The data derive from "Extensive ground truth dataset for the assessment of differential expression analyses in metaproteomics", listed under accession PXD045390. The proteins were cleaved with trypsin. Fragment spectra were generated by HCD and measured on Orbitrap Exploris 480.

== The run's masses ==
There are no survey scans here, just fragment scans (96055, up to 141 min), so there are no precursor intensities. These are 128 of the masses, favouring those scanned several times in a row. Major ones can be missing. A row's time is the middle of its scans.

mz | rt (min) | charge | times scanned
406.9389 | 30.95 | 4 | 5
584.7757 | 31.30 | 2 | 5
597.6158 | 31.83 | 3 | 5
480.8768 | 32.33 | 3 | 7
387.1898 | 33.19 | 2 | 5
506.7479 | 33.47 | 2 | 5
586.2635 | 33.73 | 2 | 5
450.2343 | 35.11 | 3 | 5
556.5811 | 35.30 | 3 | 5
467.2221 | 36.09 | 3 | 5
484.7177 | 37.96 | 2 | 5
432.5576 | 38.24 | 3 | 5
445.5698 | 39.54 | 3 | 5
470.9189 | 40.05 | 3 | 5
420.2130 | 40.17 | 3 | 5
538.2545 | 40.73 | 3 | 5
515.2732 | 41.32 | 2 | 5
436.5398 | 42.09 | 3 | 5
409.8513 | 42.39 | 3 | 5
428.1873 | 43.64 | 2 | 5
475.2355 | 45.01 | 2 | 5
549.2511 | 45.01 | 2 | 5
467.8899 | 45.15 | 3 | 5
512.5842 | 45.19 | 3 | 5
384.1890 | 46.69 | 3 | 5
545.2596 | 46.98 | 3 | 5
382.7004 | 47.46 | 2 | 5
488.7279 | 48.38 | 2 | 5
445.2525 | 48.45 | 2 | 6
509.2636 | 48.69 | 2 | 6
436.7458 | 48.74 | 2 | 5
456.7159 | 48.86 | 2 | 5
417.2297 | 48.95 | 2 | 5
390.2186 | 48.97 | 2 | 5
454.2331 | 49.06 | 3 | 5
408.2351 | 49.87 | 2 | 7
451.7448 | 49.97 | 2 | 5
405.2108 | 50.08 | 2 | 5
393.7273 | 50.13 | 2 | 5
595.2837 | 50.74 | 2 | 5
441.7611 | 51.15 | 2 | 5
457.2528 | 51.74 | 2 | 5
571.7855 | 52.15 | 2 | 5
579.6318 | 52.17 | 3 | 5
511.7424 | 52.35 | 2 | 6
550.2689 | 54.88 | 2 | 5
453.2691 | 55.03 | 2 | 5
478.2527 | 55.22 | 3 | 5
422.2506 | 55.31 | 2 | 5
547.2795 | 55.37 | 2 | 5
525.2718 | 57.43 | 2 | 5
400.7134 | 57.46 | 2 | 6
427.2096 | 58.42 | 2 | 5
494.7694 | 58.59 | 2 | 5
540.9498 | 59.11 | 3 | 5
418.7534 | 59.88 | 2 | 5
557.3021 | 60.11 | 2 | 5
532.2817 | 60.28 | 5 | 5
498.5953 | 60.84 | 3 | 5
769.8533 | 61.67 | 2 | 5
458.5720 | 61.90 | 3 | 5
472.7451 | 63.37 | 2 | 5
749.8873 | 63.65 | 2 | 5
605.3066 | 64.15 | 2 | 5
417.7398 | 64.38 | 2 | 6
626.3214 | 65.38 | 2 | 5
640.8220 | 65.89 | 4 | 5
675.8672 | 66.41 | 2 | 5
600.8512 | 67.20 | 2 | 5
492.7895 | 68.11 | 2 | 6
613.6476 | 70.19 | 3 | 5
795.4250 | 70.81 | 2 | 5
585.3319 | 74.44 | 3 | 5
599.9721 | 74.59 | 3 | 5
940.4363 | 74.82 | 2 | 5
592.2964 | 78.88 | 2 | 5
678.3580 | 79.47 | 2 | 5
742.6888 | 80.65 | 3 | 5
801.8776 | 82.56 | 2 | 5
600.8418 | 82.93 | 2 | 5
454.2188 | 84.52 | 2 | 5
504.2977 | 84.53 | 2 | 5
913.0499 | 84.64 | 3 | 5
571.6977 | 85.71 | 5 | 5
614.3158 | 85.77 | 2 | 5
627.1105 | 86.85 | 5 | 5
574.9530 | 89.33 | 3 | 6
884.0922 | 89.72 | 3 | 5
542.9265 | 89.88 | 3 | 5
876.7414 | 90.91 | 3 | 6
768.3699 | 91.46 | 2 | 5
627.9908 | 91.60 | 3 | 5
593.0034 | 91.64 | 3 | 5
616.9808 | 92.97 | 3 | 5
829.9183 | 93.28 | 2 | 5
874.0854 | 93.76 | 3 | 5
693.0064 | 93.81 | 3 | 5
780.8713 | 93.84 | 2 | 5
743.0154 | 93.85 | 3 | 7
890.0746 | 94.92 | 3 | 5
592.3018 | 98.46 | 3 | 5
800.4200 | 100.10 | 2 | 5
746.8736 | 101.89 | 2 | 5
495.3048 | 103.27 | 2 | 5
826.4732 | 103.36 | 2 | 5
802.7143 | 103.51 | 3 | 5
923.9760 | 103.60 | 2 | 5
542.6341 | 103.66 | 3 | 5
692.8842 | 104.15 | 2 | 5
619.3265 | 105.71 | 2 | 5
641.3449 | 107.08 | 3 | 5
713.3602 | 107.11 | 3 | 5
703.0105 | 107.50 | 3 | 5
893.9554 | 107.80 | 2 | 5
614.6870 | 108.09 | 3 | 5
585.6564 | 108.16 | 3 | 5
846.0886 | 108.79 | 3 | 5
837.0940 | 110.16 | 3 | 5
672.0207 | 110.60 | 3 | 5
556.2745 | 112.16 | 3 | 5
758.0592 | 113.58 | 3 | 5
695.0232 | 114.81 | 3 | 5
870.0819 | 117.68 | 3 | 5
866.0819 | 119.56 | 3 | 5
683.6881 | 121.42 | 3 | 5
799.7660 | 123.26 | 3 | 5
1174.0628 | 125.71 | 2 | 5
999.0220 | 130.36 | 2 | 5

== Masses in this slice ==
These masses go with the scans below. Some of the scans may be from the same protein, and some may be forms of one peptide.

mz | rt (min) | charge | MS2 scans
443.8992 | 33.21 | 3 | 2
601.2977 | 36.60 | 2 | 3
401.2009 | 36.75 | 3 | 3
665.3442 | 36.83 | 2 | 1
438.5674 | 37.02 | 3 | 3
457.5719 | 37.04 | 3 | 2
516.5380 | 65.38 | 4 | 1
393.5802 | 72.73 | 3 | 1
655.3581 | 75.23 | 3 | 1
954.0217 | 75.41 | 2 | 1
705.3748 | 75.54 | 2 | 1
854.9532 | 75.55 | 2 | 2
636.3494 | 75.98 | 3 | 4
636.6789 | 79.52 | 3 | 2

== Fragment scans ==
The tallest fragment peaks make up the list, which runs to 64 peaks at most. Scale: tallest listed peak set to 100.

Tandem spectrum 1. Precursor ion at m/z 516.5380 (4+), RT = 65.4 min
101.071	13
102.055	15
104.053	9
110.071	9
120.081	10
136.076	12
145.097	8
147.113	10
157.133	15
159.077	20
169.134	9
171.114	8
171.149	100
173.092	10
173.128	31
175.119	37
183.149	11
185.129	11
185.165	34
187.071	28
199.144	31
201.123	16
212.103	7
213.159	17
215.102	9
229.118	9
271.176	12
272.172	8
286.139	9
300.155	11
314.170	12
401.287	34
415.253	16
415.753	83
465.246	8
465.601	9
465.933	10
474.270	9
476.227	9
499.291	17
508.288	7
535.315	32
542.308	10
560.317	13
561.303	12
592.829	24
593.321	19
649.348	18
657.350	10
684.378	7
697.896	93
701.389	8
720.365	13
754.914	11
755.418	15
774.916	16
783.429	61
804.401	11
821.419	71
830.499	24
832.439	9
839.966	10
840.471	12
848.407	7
Ranked matches: {"VVDALGNPIDGKGPINATRR": 0.90}
Ions assigned: 171.149: a2, 175.119: y1, 199.144: b2, 286.139: int(VDA), 300.155: int(DAL), 314.170: b3, 465.601: y13+++, 465.933: y13+++ isotope, 535.315: y10++, 560.317: y16+++, 592.829: y11++, 697.896: y13++, 754.914: y14++, 755.418: y14++ isotope, 774.916: y15-NH3++, 783.429: y15++, 839.966: y16++, 840.471: y16++ isotope

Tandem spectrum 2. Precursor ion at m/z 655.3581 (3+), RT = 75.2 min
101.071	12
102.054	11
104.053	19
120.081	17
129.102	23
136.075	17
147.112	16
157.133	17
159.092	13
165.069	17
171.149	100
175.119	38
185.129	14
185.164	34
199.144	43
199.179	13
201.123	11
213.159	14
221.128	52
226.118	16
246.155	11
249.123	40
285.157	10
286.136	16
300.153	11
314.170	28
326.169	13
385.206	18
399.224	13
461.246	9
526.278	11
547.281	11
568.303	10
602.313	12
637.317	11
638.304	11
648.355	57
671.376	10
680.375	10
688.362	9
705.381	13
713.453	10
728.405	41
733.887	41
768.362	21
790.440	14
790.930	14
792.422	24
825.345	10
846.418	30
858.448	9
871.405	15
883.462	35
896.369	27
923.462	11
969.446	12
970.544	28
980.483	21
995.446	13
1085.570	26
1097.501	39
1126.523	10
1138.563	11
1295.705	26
Compared with scan 1, this peptide measures about 99.07 Da lighter. Shared peaks include scan 1's b2, b3 and y1. Shifted by that mass, divided by the ion's charge: that scan's y13++ to 648.355 (y12++ here), y14++ to 705.381 (y13++ here), y15++ to 733.887 (y14++ here).
Ranked matches: {"VVDALGNPIDGK(cam)GPINATR": 0.75, "none of these": 0.25}
Ions assigned: 157.133: int(AL-CO), 171.149: a2, 175.119: y1, 185.129: int(AL), 199.144: b2, 285.157: int(LGN), 300.153: int(DAL), 314.170: b3, 326.169: int(PID), 385.206: b4, 399.224: int(VDAL), 461.246: y4, 648.355: y12++, 671.376: y6, 705.381: y13++, 728.405: y7, 733.887: y14++, 883.462: y17++, 970.544: y9, 1085.570: y10, 1295.705: y12

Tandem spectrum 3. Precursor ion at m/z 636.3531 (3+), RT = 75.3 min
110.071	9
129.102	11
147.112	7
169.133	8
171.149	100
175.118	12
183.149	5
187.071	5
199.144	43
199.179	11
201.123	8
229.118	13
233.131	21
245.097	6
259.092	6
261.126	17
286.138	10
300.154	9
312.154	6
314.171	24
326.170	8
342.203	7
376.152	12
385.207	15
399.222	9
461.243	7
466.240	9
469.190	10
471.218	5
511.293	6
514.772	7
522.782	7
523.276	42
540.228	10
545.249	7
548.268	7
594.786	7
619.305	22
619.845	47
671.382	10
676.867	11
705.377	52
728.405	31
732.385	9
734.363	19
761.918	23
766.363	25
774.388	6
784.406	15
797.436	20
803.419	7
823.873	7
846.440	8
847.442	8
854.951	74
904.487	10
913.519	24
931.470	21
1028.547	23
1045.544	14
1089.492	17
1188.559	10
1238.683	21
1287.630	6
Relative to scan 1, this peptide measures about 156.09 Da lighter. Shared peaks include scan 1's b2, b3 and y1. Shifted by that mass, divided by the ion's charge: scan 1's y13++ to 619.845 (y12++ here), y14++ to 676.867 (y13++ here), y15++ to 705.377 (y14++ here), y16++ to 761.918 (y15++ here).
Ranked matches: {"VVDALGNPIDGKGPINATR": 0.99}
Ions assigned: 171.149: a2, 175.118: y1, 187.071: int(DA), 199.144: b2, 201.123: int(ID-CO), 229.118: int(ID), 286.138: int(VDA), 300.154: int(DAL), 314.171: b3, 326.170: int(PID), 385.207: b4, 399.222: int(VDAL), 461.243: y4, 514.772: y10++, 619.845: y12++, 671.382: y6, 676.867: y13++, 705.377: y14++, 728.405: y7, 761.918: y15++, 797.436: y16++, 846.440: y17-NH3++, 854.951: y17++, 904.487: y18++, 913.519: y9, 1028.547: y10, 1238.683: y12
Likely interfering peptide: M(ox)LDPM(ox)VVGEEHYEVAR (3+, m/z 636.29): 261.126: b2, 376.152: b3, 774.388: y6, 1089.492: y9, 1188.559: y10, 1287.630: y11

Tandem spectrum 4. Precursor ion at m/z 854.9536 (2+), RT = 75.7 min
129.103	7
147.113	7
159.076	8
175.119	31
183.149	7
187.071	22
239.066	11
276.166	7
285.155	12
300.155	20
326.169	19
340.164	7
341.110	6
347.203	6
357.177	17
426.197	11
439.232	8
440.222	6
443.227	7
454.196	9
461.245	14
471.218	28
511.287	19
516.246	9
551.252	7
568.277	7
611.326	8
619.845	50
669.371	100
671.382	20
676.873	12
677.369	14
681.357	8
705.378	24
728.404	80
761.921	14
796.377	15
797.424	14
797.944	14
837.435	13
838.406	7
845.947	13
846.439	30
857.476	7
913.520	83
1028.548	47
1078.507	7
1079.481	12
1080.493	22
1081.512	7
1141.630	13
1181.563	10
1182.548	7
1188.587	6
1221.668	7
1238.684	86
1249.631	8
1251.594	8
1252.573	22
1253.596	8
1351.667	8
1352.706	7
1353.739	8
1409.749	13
Against scan 3, this peptide measures about 198.14 Da lighter. Shared peaks include that scan's y7, y9, y10, y12, y12++, y13++, y14++ and y15++.
Ranked matches: {"DALGNPIDGKGPINATR": 0.99}
Ions assigned: 159.076: a2, 175.119: y1, 187.071: b2, 276.166: y2, 285.155: int(LGN), 300.155: b3, 326.169: int(PID), 347.203: y3, 357.177: b4, 443.227: a5, 454.196: b5-NH3, 461.245: y4, 471.218: b5, 511.287: int(PIDGK), 568.277: b6, 611.326: y12-NH3++, 619.845: y12++, 671.382: y6, 676.873: y13++, 677.369: y13++ isotope, 681.357: b7, 705.378: y14++, 728.404: y7, 761.921: y15++, 796.377: b8, 845.947: precursor-H2O++, 846.439: precursor-NH3++, 913.520: y9, 1028.548: y10, 1141.630: y11, 1238.684: y12, 1409.749: y14

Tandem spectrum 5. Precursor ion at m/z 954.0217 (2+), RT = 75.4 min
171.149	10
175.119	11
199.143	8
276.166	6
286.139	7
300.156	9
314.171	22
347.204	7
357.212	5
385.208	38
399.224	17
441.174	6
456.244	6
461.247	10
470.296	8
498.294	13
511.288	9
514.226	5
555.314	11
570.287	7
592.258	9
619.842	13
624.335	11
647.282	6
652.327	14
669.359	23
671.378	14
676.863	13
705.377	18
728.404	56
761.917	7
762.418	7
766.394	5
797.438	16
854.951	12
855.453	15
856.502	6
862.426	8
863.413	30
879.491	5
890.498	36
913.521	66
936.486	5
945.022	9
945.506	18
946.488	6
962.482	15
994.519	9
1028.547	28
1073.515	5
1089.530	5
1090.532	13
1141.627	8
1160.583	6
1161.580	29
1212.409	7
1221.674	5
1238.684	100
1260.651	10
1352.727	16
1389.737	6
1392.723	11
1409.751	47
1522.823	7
The same neutral mass as scan 3, at another charge and at about the same time. The peaks in common include that scan's y10, y12, y12++, y13++, y14++, y15++, y16++ and y17++.
Ranked matches: {"VVDALGNPIDGKGPINATR": 0.99}
Ions assigned: 171.149: a2, 175.119: y1, 199.143: b2, 276.166: y2, 286.139: int(VDA), 300.156: int(DAL), 314.171: b3, 347.204: y3, 357.212: a4, 385.208: b4, 399.224: int(VDAL), 461.247: y4, 470.296: a5, 498.294: b5, 511.288: int(PIDGK), 555.314: b6, 619.842: y12++, 652.327: b7-NH3, 669.359: b7, 671.378: y6, 676.863: y13++, 705.377: y14++, 728.404: y7, 761.917: y15++, 762.418: y15++ isotope, 797.438: y16++, 854.951: y17++, 855.453: y17++ isotope, 856.502: y8, 879.491: b9, 913.521: y9, 945.022: precursor-H2O++, 945.506: precursor-NH3++, 994.519: b10, 1028.547: y10, 1141.627: y11, 1238.684: y12, 1352.727: y13, 1392.723: y14-NH3, 1409.751: y14, 1522.823: y15

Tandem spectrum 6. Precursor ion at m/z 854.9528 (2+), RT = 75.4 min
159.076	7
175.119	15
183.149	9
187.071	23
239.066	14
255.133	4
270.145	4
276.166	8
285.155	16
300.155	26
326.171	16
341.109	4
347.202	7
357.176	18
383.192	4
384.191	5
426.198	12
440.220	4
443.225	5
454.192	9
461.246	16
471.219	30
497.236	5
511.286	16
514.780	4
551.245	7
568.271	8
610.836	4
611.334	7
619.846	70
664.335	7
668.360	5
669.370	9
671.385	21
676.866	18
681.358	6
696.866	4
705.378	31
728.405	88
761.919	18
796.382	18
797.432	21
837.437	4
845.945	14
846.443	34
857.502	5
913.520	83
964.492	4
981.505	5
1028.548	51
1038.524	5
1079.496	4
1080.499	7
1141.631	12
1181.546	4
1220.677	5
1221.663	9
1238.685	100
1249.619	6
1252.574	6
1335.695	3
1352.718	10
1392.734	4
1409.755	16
The same precursor as scan 4 and at about the same time. The peaks in common include scan 4's y10, y11, y12, y12++, y13++, y14, y14++ and y15++.
Ranked matches: {"DALGNPIDGKGPINATR": 0.99}
Ions assigned: 159.076: a2, 175.119: y1, 187.071: b2, 276.166: y2, 285.155: int(LGN), 300.155: b3, 326.171: int(PID), 347.202: y3, 357.176: b4, 383.192: int(PIDG), 443.225: a5, 454.192: b5-NH3, 461.246: y4, 471.219: b5, 511.286: int(PIDGK), 514.780: y10++, 551.245: b6-NH3, 568.271: b6, 610.836: y12-H2O++, 611.334: y12-NH3++, 619.846: y12++, 664.335: b7-NH3, 668.360: y13-NH3++, 671.385: y6, 676.866: y13++, 681.358: b7, 696.866: y14-NH3++, 705.378: y14++, 728.405: y7, 761.919: y15++, 796.382: b8, 797.432: y16++, 845.945: precursor-H2O++, 846.443: precursor-NH3++, 913.520: y9, 981.505: b10, 1028.548: y10, 1038.524: b11, 1141.631: y11, 1220.677: y12-H2O, 1221.663: y12-NH3, 1238.685: y12, 1335.695: y13-NH3, 1352.718: y13, 1392.734: y14-NH3, 1409.755: y14

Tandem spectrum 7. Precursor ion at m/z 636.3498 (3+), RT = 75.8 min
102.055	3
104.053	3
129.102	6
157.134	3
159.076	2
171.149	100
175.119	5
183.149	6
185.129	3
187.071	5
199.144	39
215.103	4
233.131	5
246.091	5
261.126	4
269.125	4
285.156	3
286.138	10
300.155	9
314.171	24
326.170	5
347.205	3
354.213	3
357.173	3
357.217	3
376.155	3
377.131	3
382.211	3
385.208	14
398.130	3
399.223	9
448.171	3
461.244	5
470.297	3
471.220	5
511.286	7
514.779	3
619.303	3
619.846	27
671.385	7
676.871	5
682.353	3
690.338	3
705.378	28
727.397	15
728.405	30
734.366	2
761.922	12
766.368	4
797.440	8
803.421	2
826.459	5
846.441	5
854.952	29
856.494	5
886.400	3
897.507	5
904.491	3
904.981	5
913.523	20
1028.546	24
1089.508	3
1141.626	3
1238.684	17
Same neutral mass as scan 5, in a different charge state and at about the same time. Recurring here: scan 5's y11, y12, y12++, y13++, y14++, y15++, y16++ and y17++.
Ranked matches: {"VVDALGNPIDGKGPINATR": 0.99}
Ions assigned: 157.134: int(AL-CO), 159.076: int(DA-CO), 171.149: a2, 175.119: y1, 185.129: int(AL), 187.071: int(DA), 199.144: b2, 215.103: int(VD), 269.125: int(GNP), 285.156: int(LGN), 286.138: int(VDA), 300.155: int(DAL), 314.171: b3, 326.170: int(PID), 347.205: y3, 382.211: int(LGNP), 385.208: b4, 399.223: int(VDAL), 461.244: y4, 511.286: int(PIDGK), 514.779: y10++, 619.846: y12++, 671.385: y6, 676.871: y13++, 705.378: y14++, 728.405: y7, 761.922: y15++, 797.440: y16++, 846.441: y17-NH3++, 854.952: y17++, 856.494: y8, 904.491: y18++, 913.523: y9, 1028.546: y10, 1141.626: y11, 1238.684: y12
Likely interfering peptide: MNMAVPLGSEPK (2+, m/z 637.32): 246.091: b2, 377.131: b3, 448.171: b4, 727.397: y7, 897.507: y9

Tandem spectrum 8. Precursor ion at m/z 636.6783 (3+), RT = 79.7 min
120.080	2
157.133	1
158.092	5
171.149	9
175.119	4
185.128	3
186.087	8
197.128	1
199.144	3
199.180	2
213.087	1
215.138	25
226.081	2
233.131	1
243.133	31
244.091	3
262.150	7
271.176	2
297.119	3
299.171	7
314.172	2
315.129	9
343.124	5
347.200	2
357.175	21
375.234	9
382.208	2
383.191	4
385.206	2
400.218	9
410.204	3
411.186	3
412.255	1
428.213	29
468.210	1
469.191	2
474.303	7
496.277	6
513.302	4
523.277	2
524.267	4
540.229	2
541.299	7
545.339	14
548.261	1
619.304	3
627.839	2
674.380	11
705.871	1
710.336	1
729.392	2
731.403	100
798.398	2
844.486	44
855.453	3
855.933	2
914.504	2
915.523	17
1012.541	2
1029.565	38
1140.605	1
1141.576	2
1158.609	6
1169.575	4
Against scan 3, this peptide measures about 0.98 Da heavier. Shared peaks include that scan's b2, b3, b4 and y1. Shifted by that mass, divided by the ion's charge: that scan's y7 to 729.392, y9 to 914.504, y14++ to 705.871, y17++ to 855.453.
Ranked matches: {"VVDALGNPIDGKGPIN(deam)ATR": 0.60, "none of these": 0.40}
Ions assigned: 158.092: y1-NH3, 171.149: a2, 175.119: y1, 199.144: b2, 314.172: b3, 347.200: y3, 385.206: b4, 705.871: y14++, 729.392: y7, 855.453: y17++, 914.504: y9

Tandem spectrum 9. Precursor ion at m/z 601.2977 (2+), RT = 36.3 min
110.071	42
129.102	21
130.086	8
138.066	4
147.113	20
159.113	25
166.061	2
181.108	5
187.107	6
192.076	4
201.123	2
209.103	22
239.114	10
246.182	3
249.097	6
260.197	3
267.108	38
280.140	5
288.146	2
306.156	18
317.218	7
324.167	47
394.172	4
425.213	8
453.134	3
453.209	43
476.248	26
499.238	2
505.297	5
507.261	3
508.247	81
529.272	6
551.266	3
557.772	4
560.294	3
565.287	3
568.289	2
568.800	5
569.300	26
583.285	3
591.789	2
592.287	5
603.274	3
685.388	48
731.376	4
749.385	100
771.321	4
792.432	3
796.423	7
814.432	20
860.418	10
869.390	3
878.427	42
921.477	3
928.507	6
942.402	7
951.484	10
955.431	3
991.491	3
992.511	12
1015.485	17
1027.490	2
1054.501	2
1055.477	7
Ranked matches: {"SVHEPM(ox)STGLK": 0.99}
Ions assigned: 110.071: immonium H, 129.102: y1-H2O, 130.086: y1-NH3, 147.113: y1, 159.113: a2, 187.107: b2, 239.114: int(HE-CO), 249.097: int(HE-H2O), 260.197: y2, 267.108: int(HE), 306.156: b3-H2O, 317.218: y3, 324.167: b3, 425.213: a4, 453.209: b4, 476.248: y9-CH4SO++, 499.238: y9-H2O++, 505.297: y5, 508.247: y9++, 569.300: precursor-CH4SO++, 592.287: precursor-H2O++, 685.388: y7-CH4SO, 731.376: y7-H2O, 749.385: y7, 814.432: y8-CH4SO, 860.418: y8-H2O, 878.427: y8, 942.402: b9, 951.484: y9-CH4SO, 1015.485: y9, 1027.490: a10, 1055.477: b10

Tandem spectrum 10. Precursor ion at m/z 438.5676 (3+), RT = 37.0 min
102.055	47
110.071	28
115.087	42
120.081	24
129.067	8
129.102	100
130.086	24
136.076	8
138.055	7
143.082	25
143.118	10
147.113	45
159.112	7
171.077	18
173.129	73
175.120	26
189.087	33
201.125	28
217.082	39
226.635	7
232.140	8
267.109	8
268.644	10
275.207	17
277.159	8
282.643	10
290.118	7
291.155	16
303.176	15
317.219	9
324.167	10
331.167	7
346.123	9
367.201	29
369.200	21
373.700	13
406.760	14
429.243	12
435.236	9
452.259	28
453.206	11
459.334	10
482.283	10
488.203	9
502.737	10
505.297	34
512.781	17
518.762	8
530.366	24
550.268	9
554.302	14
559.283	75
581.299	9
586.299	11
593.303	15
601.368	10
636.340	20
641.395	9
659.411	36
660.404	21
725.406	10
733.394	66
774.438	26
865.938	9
Compared with scan 9, this peptide measures about 112.10 Da heavier. The peaks in common include that scan's y1, y3 and y5.
Ranked matches: {"KSVHEPMSTGLK": 0.99}
Ions assigned: 102.055: immonium E, 110.071: immonium H, 129.102: y1-H2O, 130.086: y1-NH3, 147.113: y1, 159.112: y3++, 201.125: y4-NH3++, 226.635: b4++, 282.643: b5-NH3++, 291.155: b5++, 317.219: y3, 324.167: int(SVH), 331.167: b6-NH3++, 367.201: y7++, 435.236: b4-NH3, 452.259: b4, 505.297: y5, 581.299: b5, 593.303: y11++, 636.340: y6, 733.394: y7
Likely interfering peptide: AAM(ox)ADIDKIHGR (3+, m/z 438.56): 143.082: b2, 175.120: y1, 232.140: y2, 290.118: b3, 369.200: y3, 482.283: y4, 725.406: y6

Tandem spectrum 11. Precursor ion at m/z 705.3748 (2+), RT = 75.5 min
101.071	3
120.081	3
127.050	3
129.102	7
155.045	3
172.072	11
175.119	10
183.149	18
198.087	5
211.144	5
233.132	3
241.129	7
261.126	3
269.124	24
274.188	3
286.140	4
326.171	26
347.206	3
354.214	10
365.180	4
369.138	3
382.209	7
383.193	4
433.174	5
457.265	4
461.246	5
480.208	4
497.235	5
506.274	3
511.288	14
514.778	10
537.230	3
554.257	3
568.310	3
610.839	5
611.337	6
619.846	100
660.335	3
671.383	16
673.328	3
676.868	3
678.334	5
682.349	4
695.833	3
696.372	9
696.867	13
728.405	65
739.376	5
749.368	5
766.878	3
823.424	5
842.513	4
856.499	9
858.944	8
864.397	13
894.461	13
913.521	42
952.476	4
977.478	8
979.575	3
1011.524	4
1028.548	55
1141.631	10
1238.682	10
Compared with scan 6, the neutral mass is about 299.16 Da lighter. Recurring here: scan 6's y7, y9, y10, y10++, y11, y12, y12++ and y13++. Shifted by that mass: scan 6's b7 to 382.209 (b4 here), b8 to 497.235 (b5 here), b10 to 682.349 (b7 here), b11 to 739.376 (b8 here).
Ranked matches: {"GNPIDGKGPINATR": 0.99}
Ions assigned: 155.045: b2-NH3, 172.072: b2, 175.119: y1, 183.149: int(PI-CO), 211.144: int(PI), 241.129: a3, 269.124: b3, 286.140: int(IDG), 326.171: int(PID), 347.206: y3, 354.214: a4, 365.180: b4-NH3, 382.209: b4, 383.193: int(PIDG), 457.265: y9++, 461.246: y4, 480.208: b5-NH3, 497.235: b5, 511.288: int(PIDGK), 514.778: y10++, 537.230: b6-NH3, 554.257: b6, 568.310: int(PIDGKG), 610.839: y12-H2O++, 611.337: y12-NH3++, 619.846: y12++, 671.383: y6, 676.868: y13++, 682.349: b7, 696.372: precursor-H2O++, 696.867: precursor-NH3++, 728.405: y7, 739.376: b8, 856.499: y8, 913.521: y9, 1011.524: y10-NH3, 1028.548: y10, 1141.631: y11, 1238.682: y12

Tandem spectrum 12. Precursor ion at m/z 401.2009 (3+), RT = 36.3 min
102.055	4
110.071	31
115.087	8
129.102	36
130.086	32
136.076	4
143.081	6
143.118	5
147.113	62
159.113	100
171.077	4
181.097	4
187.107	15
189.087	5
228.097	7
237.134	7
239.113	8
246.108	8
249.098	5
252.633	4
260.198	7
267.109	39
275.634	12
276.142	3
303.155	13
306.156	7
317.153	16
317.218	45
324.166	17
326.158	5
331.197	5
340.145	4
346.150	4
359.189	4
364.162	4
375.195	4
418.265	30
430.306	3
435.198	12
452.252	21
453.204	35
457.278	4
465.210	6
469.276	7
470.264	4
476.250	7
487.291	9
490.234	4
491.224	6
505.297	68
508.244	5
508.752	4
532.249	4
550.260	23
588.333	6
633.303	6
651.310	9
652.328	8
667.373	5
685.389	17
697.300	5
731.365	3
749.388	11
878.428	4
The same neutral mass as scan 9, at another charge and at about the same time. The peaks in common include that scan's b4, y1, y2, y3, y5, y7, y8 and y9++.
Ranked matches: {"SVHEPM(ox)STGLK": 0.99}
Ions assigned: 102.055: immonium E, 110.071: immonium H, 129.102: y1-H2O, 130.086: y1-NH3, 147.113: y1, 159.113: y3++, 171.077: int(ST-H2O), 187.107: b2, 189.087: int(ST), 228.097: int(STG-H2O), 237.134: int(VH), 239.113: int(HE-CO), 246.108: int(STG), 249.098: int(HE-H2O), 260.198: y2, 267.109: int(HE), 275.634: b5++, 306.156: b3-H2O, 317.218: y3, 324.166: b3, 340.145: b6-H2O++, 346.150: int(HEP-H2O), 359.189: int(STGL), 364.162: int(HEP), 375.195: y7++, 418.265: y4, 435.198: b4-H2O, 453.204: b4, 476.250: y9-CH4SO++, 487.291: y5-H2O, 505.297: y5, 508.244: y9++, 532.249: b5-H2O, 550.260: b5, 588.333: y6-CH4SO, 652.328: y6, 685.389: y7-CH4SO, 697.300: b6, 749.388: y7, 878.428: y8

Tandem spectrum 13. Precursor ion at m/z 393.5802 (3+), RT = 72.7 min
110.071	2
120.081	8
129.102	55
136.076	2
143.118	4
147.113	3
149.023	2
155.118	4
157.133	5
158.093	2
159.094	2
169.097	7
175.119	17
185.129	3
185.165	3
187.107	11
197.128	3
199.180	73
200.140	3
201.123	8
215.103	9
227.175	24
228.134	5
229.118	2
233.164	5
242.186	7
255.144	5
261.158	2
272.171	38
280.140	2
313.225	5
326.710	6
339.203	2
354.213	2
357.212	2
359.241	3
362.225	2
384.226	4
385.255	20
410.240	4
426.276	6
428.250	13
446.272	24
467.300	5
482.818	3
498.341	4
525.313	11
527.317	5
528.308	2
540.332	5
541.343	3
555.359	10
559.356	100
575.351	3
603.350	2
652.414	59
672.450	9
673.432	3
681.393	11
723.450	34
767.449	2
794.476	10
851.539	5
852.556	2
Ranked matches: {"VDIKAPGIIPR": 0.99}
Ions assigned: 158.093: y1-NH3, 175.119: y1, 187.107: a2, 215.103: b2, 255.144: y2-NH3, 272.171: y2, 313.225: int(IKA), 326.710: y6++, 339.203: int(APGI), 354.213: int(KAPG), 357.212: int(DIK), 362.225: y7++, 385.255: y3, 426.276: y8++, 428.250: int(DIKA), 482.818: y9++, 498.341: y4, 527.317: b5, 540.332: y10++, 555.359: y5, 652.414: y6, 681.393: b7, 723.450: y7, 794.476: b8, 851.539: y8

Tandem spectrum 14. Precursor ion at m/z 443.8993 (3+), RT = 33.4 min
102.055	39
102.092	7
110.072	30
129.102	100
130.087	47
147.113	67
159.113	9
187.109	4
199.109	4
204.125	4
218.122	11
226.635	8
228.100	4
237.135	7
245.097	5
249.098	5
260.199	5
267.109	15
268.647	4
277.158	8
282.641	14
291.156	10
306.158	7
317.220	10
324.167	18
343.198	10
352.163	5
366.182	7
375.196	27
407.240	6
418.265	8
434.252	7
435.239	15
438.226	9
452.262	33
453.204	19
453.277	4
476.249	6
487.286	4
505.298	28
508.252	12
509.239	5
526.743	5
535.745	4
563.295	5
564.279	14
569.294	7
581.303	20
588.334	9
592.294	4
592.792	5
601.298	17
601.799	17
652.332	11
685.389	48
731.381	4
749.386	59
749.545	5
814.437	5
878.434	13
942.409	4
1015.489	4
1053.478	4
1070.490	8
Relative to scan 10, this peptide measures about 16.00 Da heavier. Recurring here: scan 10's b4, b4++, b5, b5++, y1, y3, y3++ and y5. Moved by the same mass, divided by the ion's charge: scan 10's y6 to 652.332, y7 to 749.386, y7++ to 375.196, y11++ to 601.298.
Ranked matches: {"KSVHEPM(ox)STGLK": 0.99}
Ions assigned: 102.055: immonium E, 110.072: immonium H, 129.102: y1-H2O, 130.087: y1-NH3, 147.113: y1, 159.113: y3++, 187.109: int(SV), 199.109: b2-NH3, 218.122: b4-NH3++, 226.635: b4++, 237.135: int(VH), 245.097: int(PM(ox)), 249.098: int(HE-H2O), 260.199: y2, 267.109: int(HE), 282.641: b5-NH3++, 291.156: b5++, 306.158: int(SVH-H2O), 317.220: y3, 324.167: int(SVH), 343.198: y7-CH4SO++, 375.196: y7++, 418.265: y4, 434.252: b4-H2O, 435.239: b4-NH3, 438.226: precursor-NH3+++, 452.262: b4, 476.249: y9-CH4SO++, 487.286: y5-H2O, 505.298: y5, 508.252: y9++, 526.743: b10-H2O++, 535.745: b10++, 563.295: b5-H2O, 564.279: b5-NH3, 581.303: b5, 588.334: y6-CH4SO, 592.294: b11++, 592.792: y11-NH3++, 601.298: y11++, 601.799: y11++ isotope, 652.332: y6, 685.389: y7-CH4SO, 731.381: y7-H2O, 749.386: y7, 814.437: y8-CH4SO, 878.434: y8, 1015.489: y9, 1053.478: b10-NH3, 1070.490: b10

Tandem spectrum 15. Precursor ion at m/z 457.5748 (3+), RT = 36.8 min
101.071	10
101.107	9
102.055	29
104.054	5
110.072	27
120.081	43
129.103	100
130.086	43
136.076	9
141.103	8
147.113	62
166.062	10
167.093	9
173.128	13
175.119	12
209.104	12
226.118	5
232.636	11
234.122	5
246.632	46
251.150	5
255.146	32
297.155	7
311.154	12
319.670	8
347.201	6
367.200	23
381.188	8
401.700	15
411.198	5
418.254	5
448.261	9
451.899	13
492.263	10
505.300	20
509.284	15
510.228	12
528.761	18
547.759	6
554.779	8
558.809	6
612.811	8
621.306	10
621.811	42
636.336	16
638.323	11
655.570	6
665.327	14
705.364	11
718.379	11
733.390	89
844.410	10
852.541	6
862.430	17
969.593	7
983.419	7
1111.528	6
Against scan 10, the neutral mass is about 57.02 Da heavier. Shared peaks include scan 10's y1, y5, y6, y7 and y7++. Moved by the same mass, divided by the ion's charge: that scan's b4 to 509.284, b4++ to 255.146, b5 to 638.323, b5++ to 319.670, y11++ to 621.811.
Ranked matches: {"KSVH(cam)EPMSTGLK": 0.90}
Ions assigned: 101.107: a1, 102.055: immonium E, 104.054: immonium M, 110.072: immonium H, 129.103: y1-H2O, 130.086: y1-NH3, 147.113: y1, 246.632: b4-NH3++, 255.146: b4++, 311.154: b5-NH3++, 319.670: b5++, 367.200: y7++, 381.188: int(SVH(cam)), 451.899: precursor-NH3+++, 492.263: b4-NH3, 505.300: y5, 509.284: b4, 510.228: int(SVH(cam)E), 528.761: y9++, 547.759: b10-NH3++, 612.811: b11++, 621.306: b5-NH3, 621.811: y11++, 636.336: y6, 638.323: b5, 733.390: y7, 844.410: y8-H2O, 862.430: y8, 1111.528: b10

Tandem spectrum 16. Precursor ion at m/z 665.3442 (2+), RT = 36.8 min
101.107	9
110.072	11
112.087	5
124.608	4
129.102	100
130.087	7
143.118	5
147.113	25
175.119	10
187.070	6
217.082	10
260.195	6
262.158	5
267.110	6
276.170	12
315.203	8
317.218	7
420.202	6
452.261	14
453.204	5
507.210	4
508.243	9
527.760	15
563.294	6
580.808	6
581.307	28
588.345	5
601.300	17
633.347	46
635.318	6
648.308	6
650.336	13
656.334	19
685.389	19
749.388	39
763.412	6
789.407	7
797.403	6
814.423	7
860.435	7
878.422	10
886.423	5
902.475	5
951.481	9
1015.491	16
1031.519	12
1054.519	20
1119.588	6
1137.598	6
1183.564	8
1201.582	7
The same neutral mass as scan 14, in a different charge state, but 3 min later. Recurring here: that scan's y1, y2, y3, y7, y8, y9, y9++ and y11++.
Ranked matches: {"KSVHEPM(ox)STGLK": 0.99}
Ions assigned: 101.107: a1, 110.072: immonium H, 129.102: y1-H2O, 130.087: y1-NH3, 147.113: y1, 260.195: y2, 267.110: int(HE), 315.203: b3, 317.218: y3, 452.261: b4, 508.243: y9++, 563.294: b5-H2O, 581.307: b5, 601.300: y11++, 633.347: precursor-CH4SO++, 635.318: y6-NH3, 656.334: precursor-H2O++, 685.389: y7-CH4SO, 749.388: y7, 860.435: y8-H2O, 878.422: y8, 1015.491: y9, 1183.564: b11, 1201.582: y11

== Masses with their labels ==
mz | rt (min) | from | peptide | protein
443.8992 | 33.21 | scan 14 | KSVHEPM(ox)STGLK | atpA
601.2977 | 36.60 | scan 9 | SVHEPM(ox)STGLK | atpA
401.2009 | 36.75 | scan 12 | SVHEPM(ox)STGLK | atpA
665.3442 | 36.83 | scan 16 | KSVHEPM(ox)STGLK | atpA
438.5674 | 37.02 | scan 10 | KSVHEPMSTGLK | atpA
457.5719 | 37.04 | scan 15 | KSVH(cam)EPMSTGLK | atpA
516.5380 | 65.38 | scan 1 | VVDALGNPIDGKGPINATRR | atpA
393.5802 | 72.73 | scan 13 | VDIKAPGIIPR | atpA
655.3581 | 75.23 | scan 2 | VVDALGNPIDGK(cam)GPINATR (uncertain) | atpA, if the peptide is right
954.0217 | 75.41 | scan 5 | VVDALGNPIDGKGPINATR | atpA
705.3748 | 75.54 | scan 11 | GNPIDGKGPINATR | atpA
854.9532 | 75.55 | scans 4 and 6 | DALGNPIDGKGPINATR | atpA
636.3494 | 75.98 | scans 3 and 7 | VVDALGNPIDGKGPINATR | atpA
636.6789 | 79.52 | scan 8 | VVDALGNPIDGKGPIN(deam)ATR (uncertain) | atpA, if the peptide is right

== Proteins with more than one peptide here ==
- Scans 1, 3, 4, 5, 6, 7, 9, 10, 11, 12, 13, 14, 15 and 16: 7 peptides of ATP synthase subunit alpha (atpA, Q1MAZ0, Rhizobium johnstonii). These scans cover residues 107-126 and 129-151 of its 509 residues. Scans 2 and 8 may belong here too.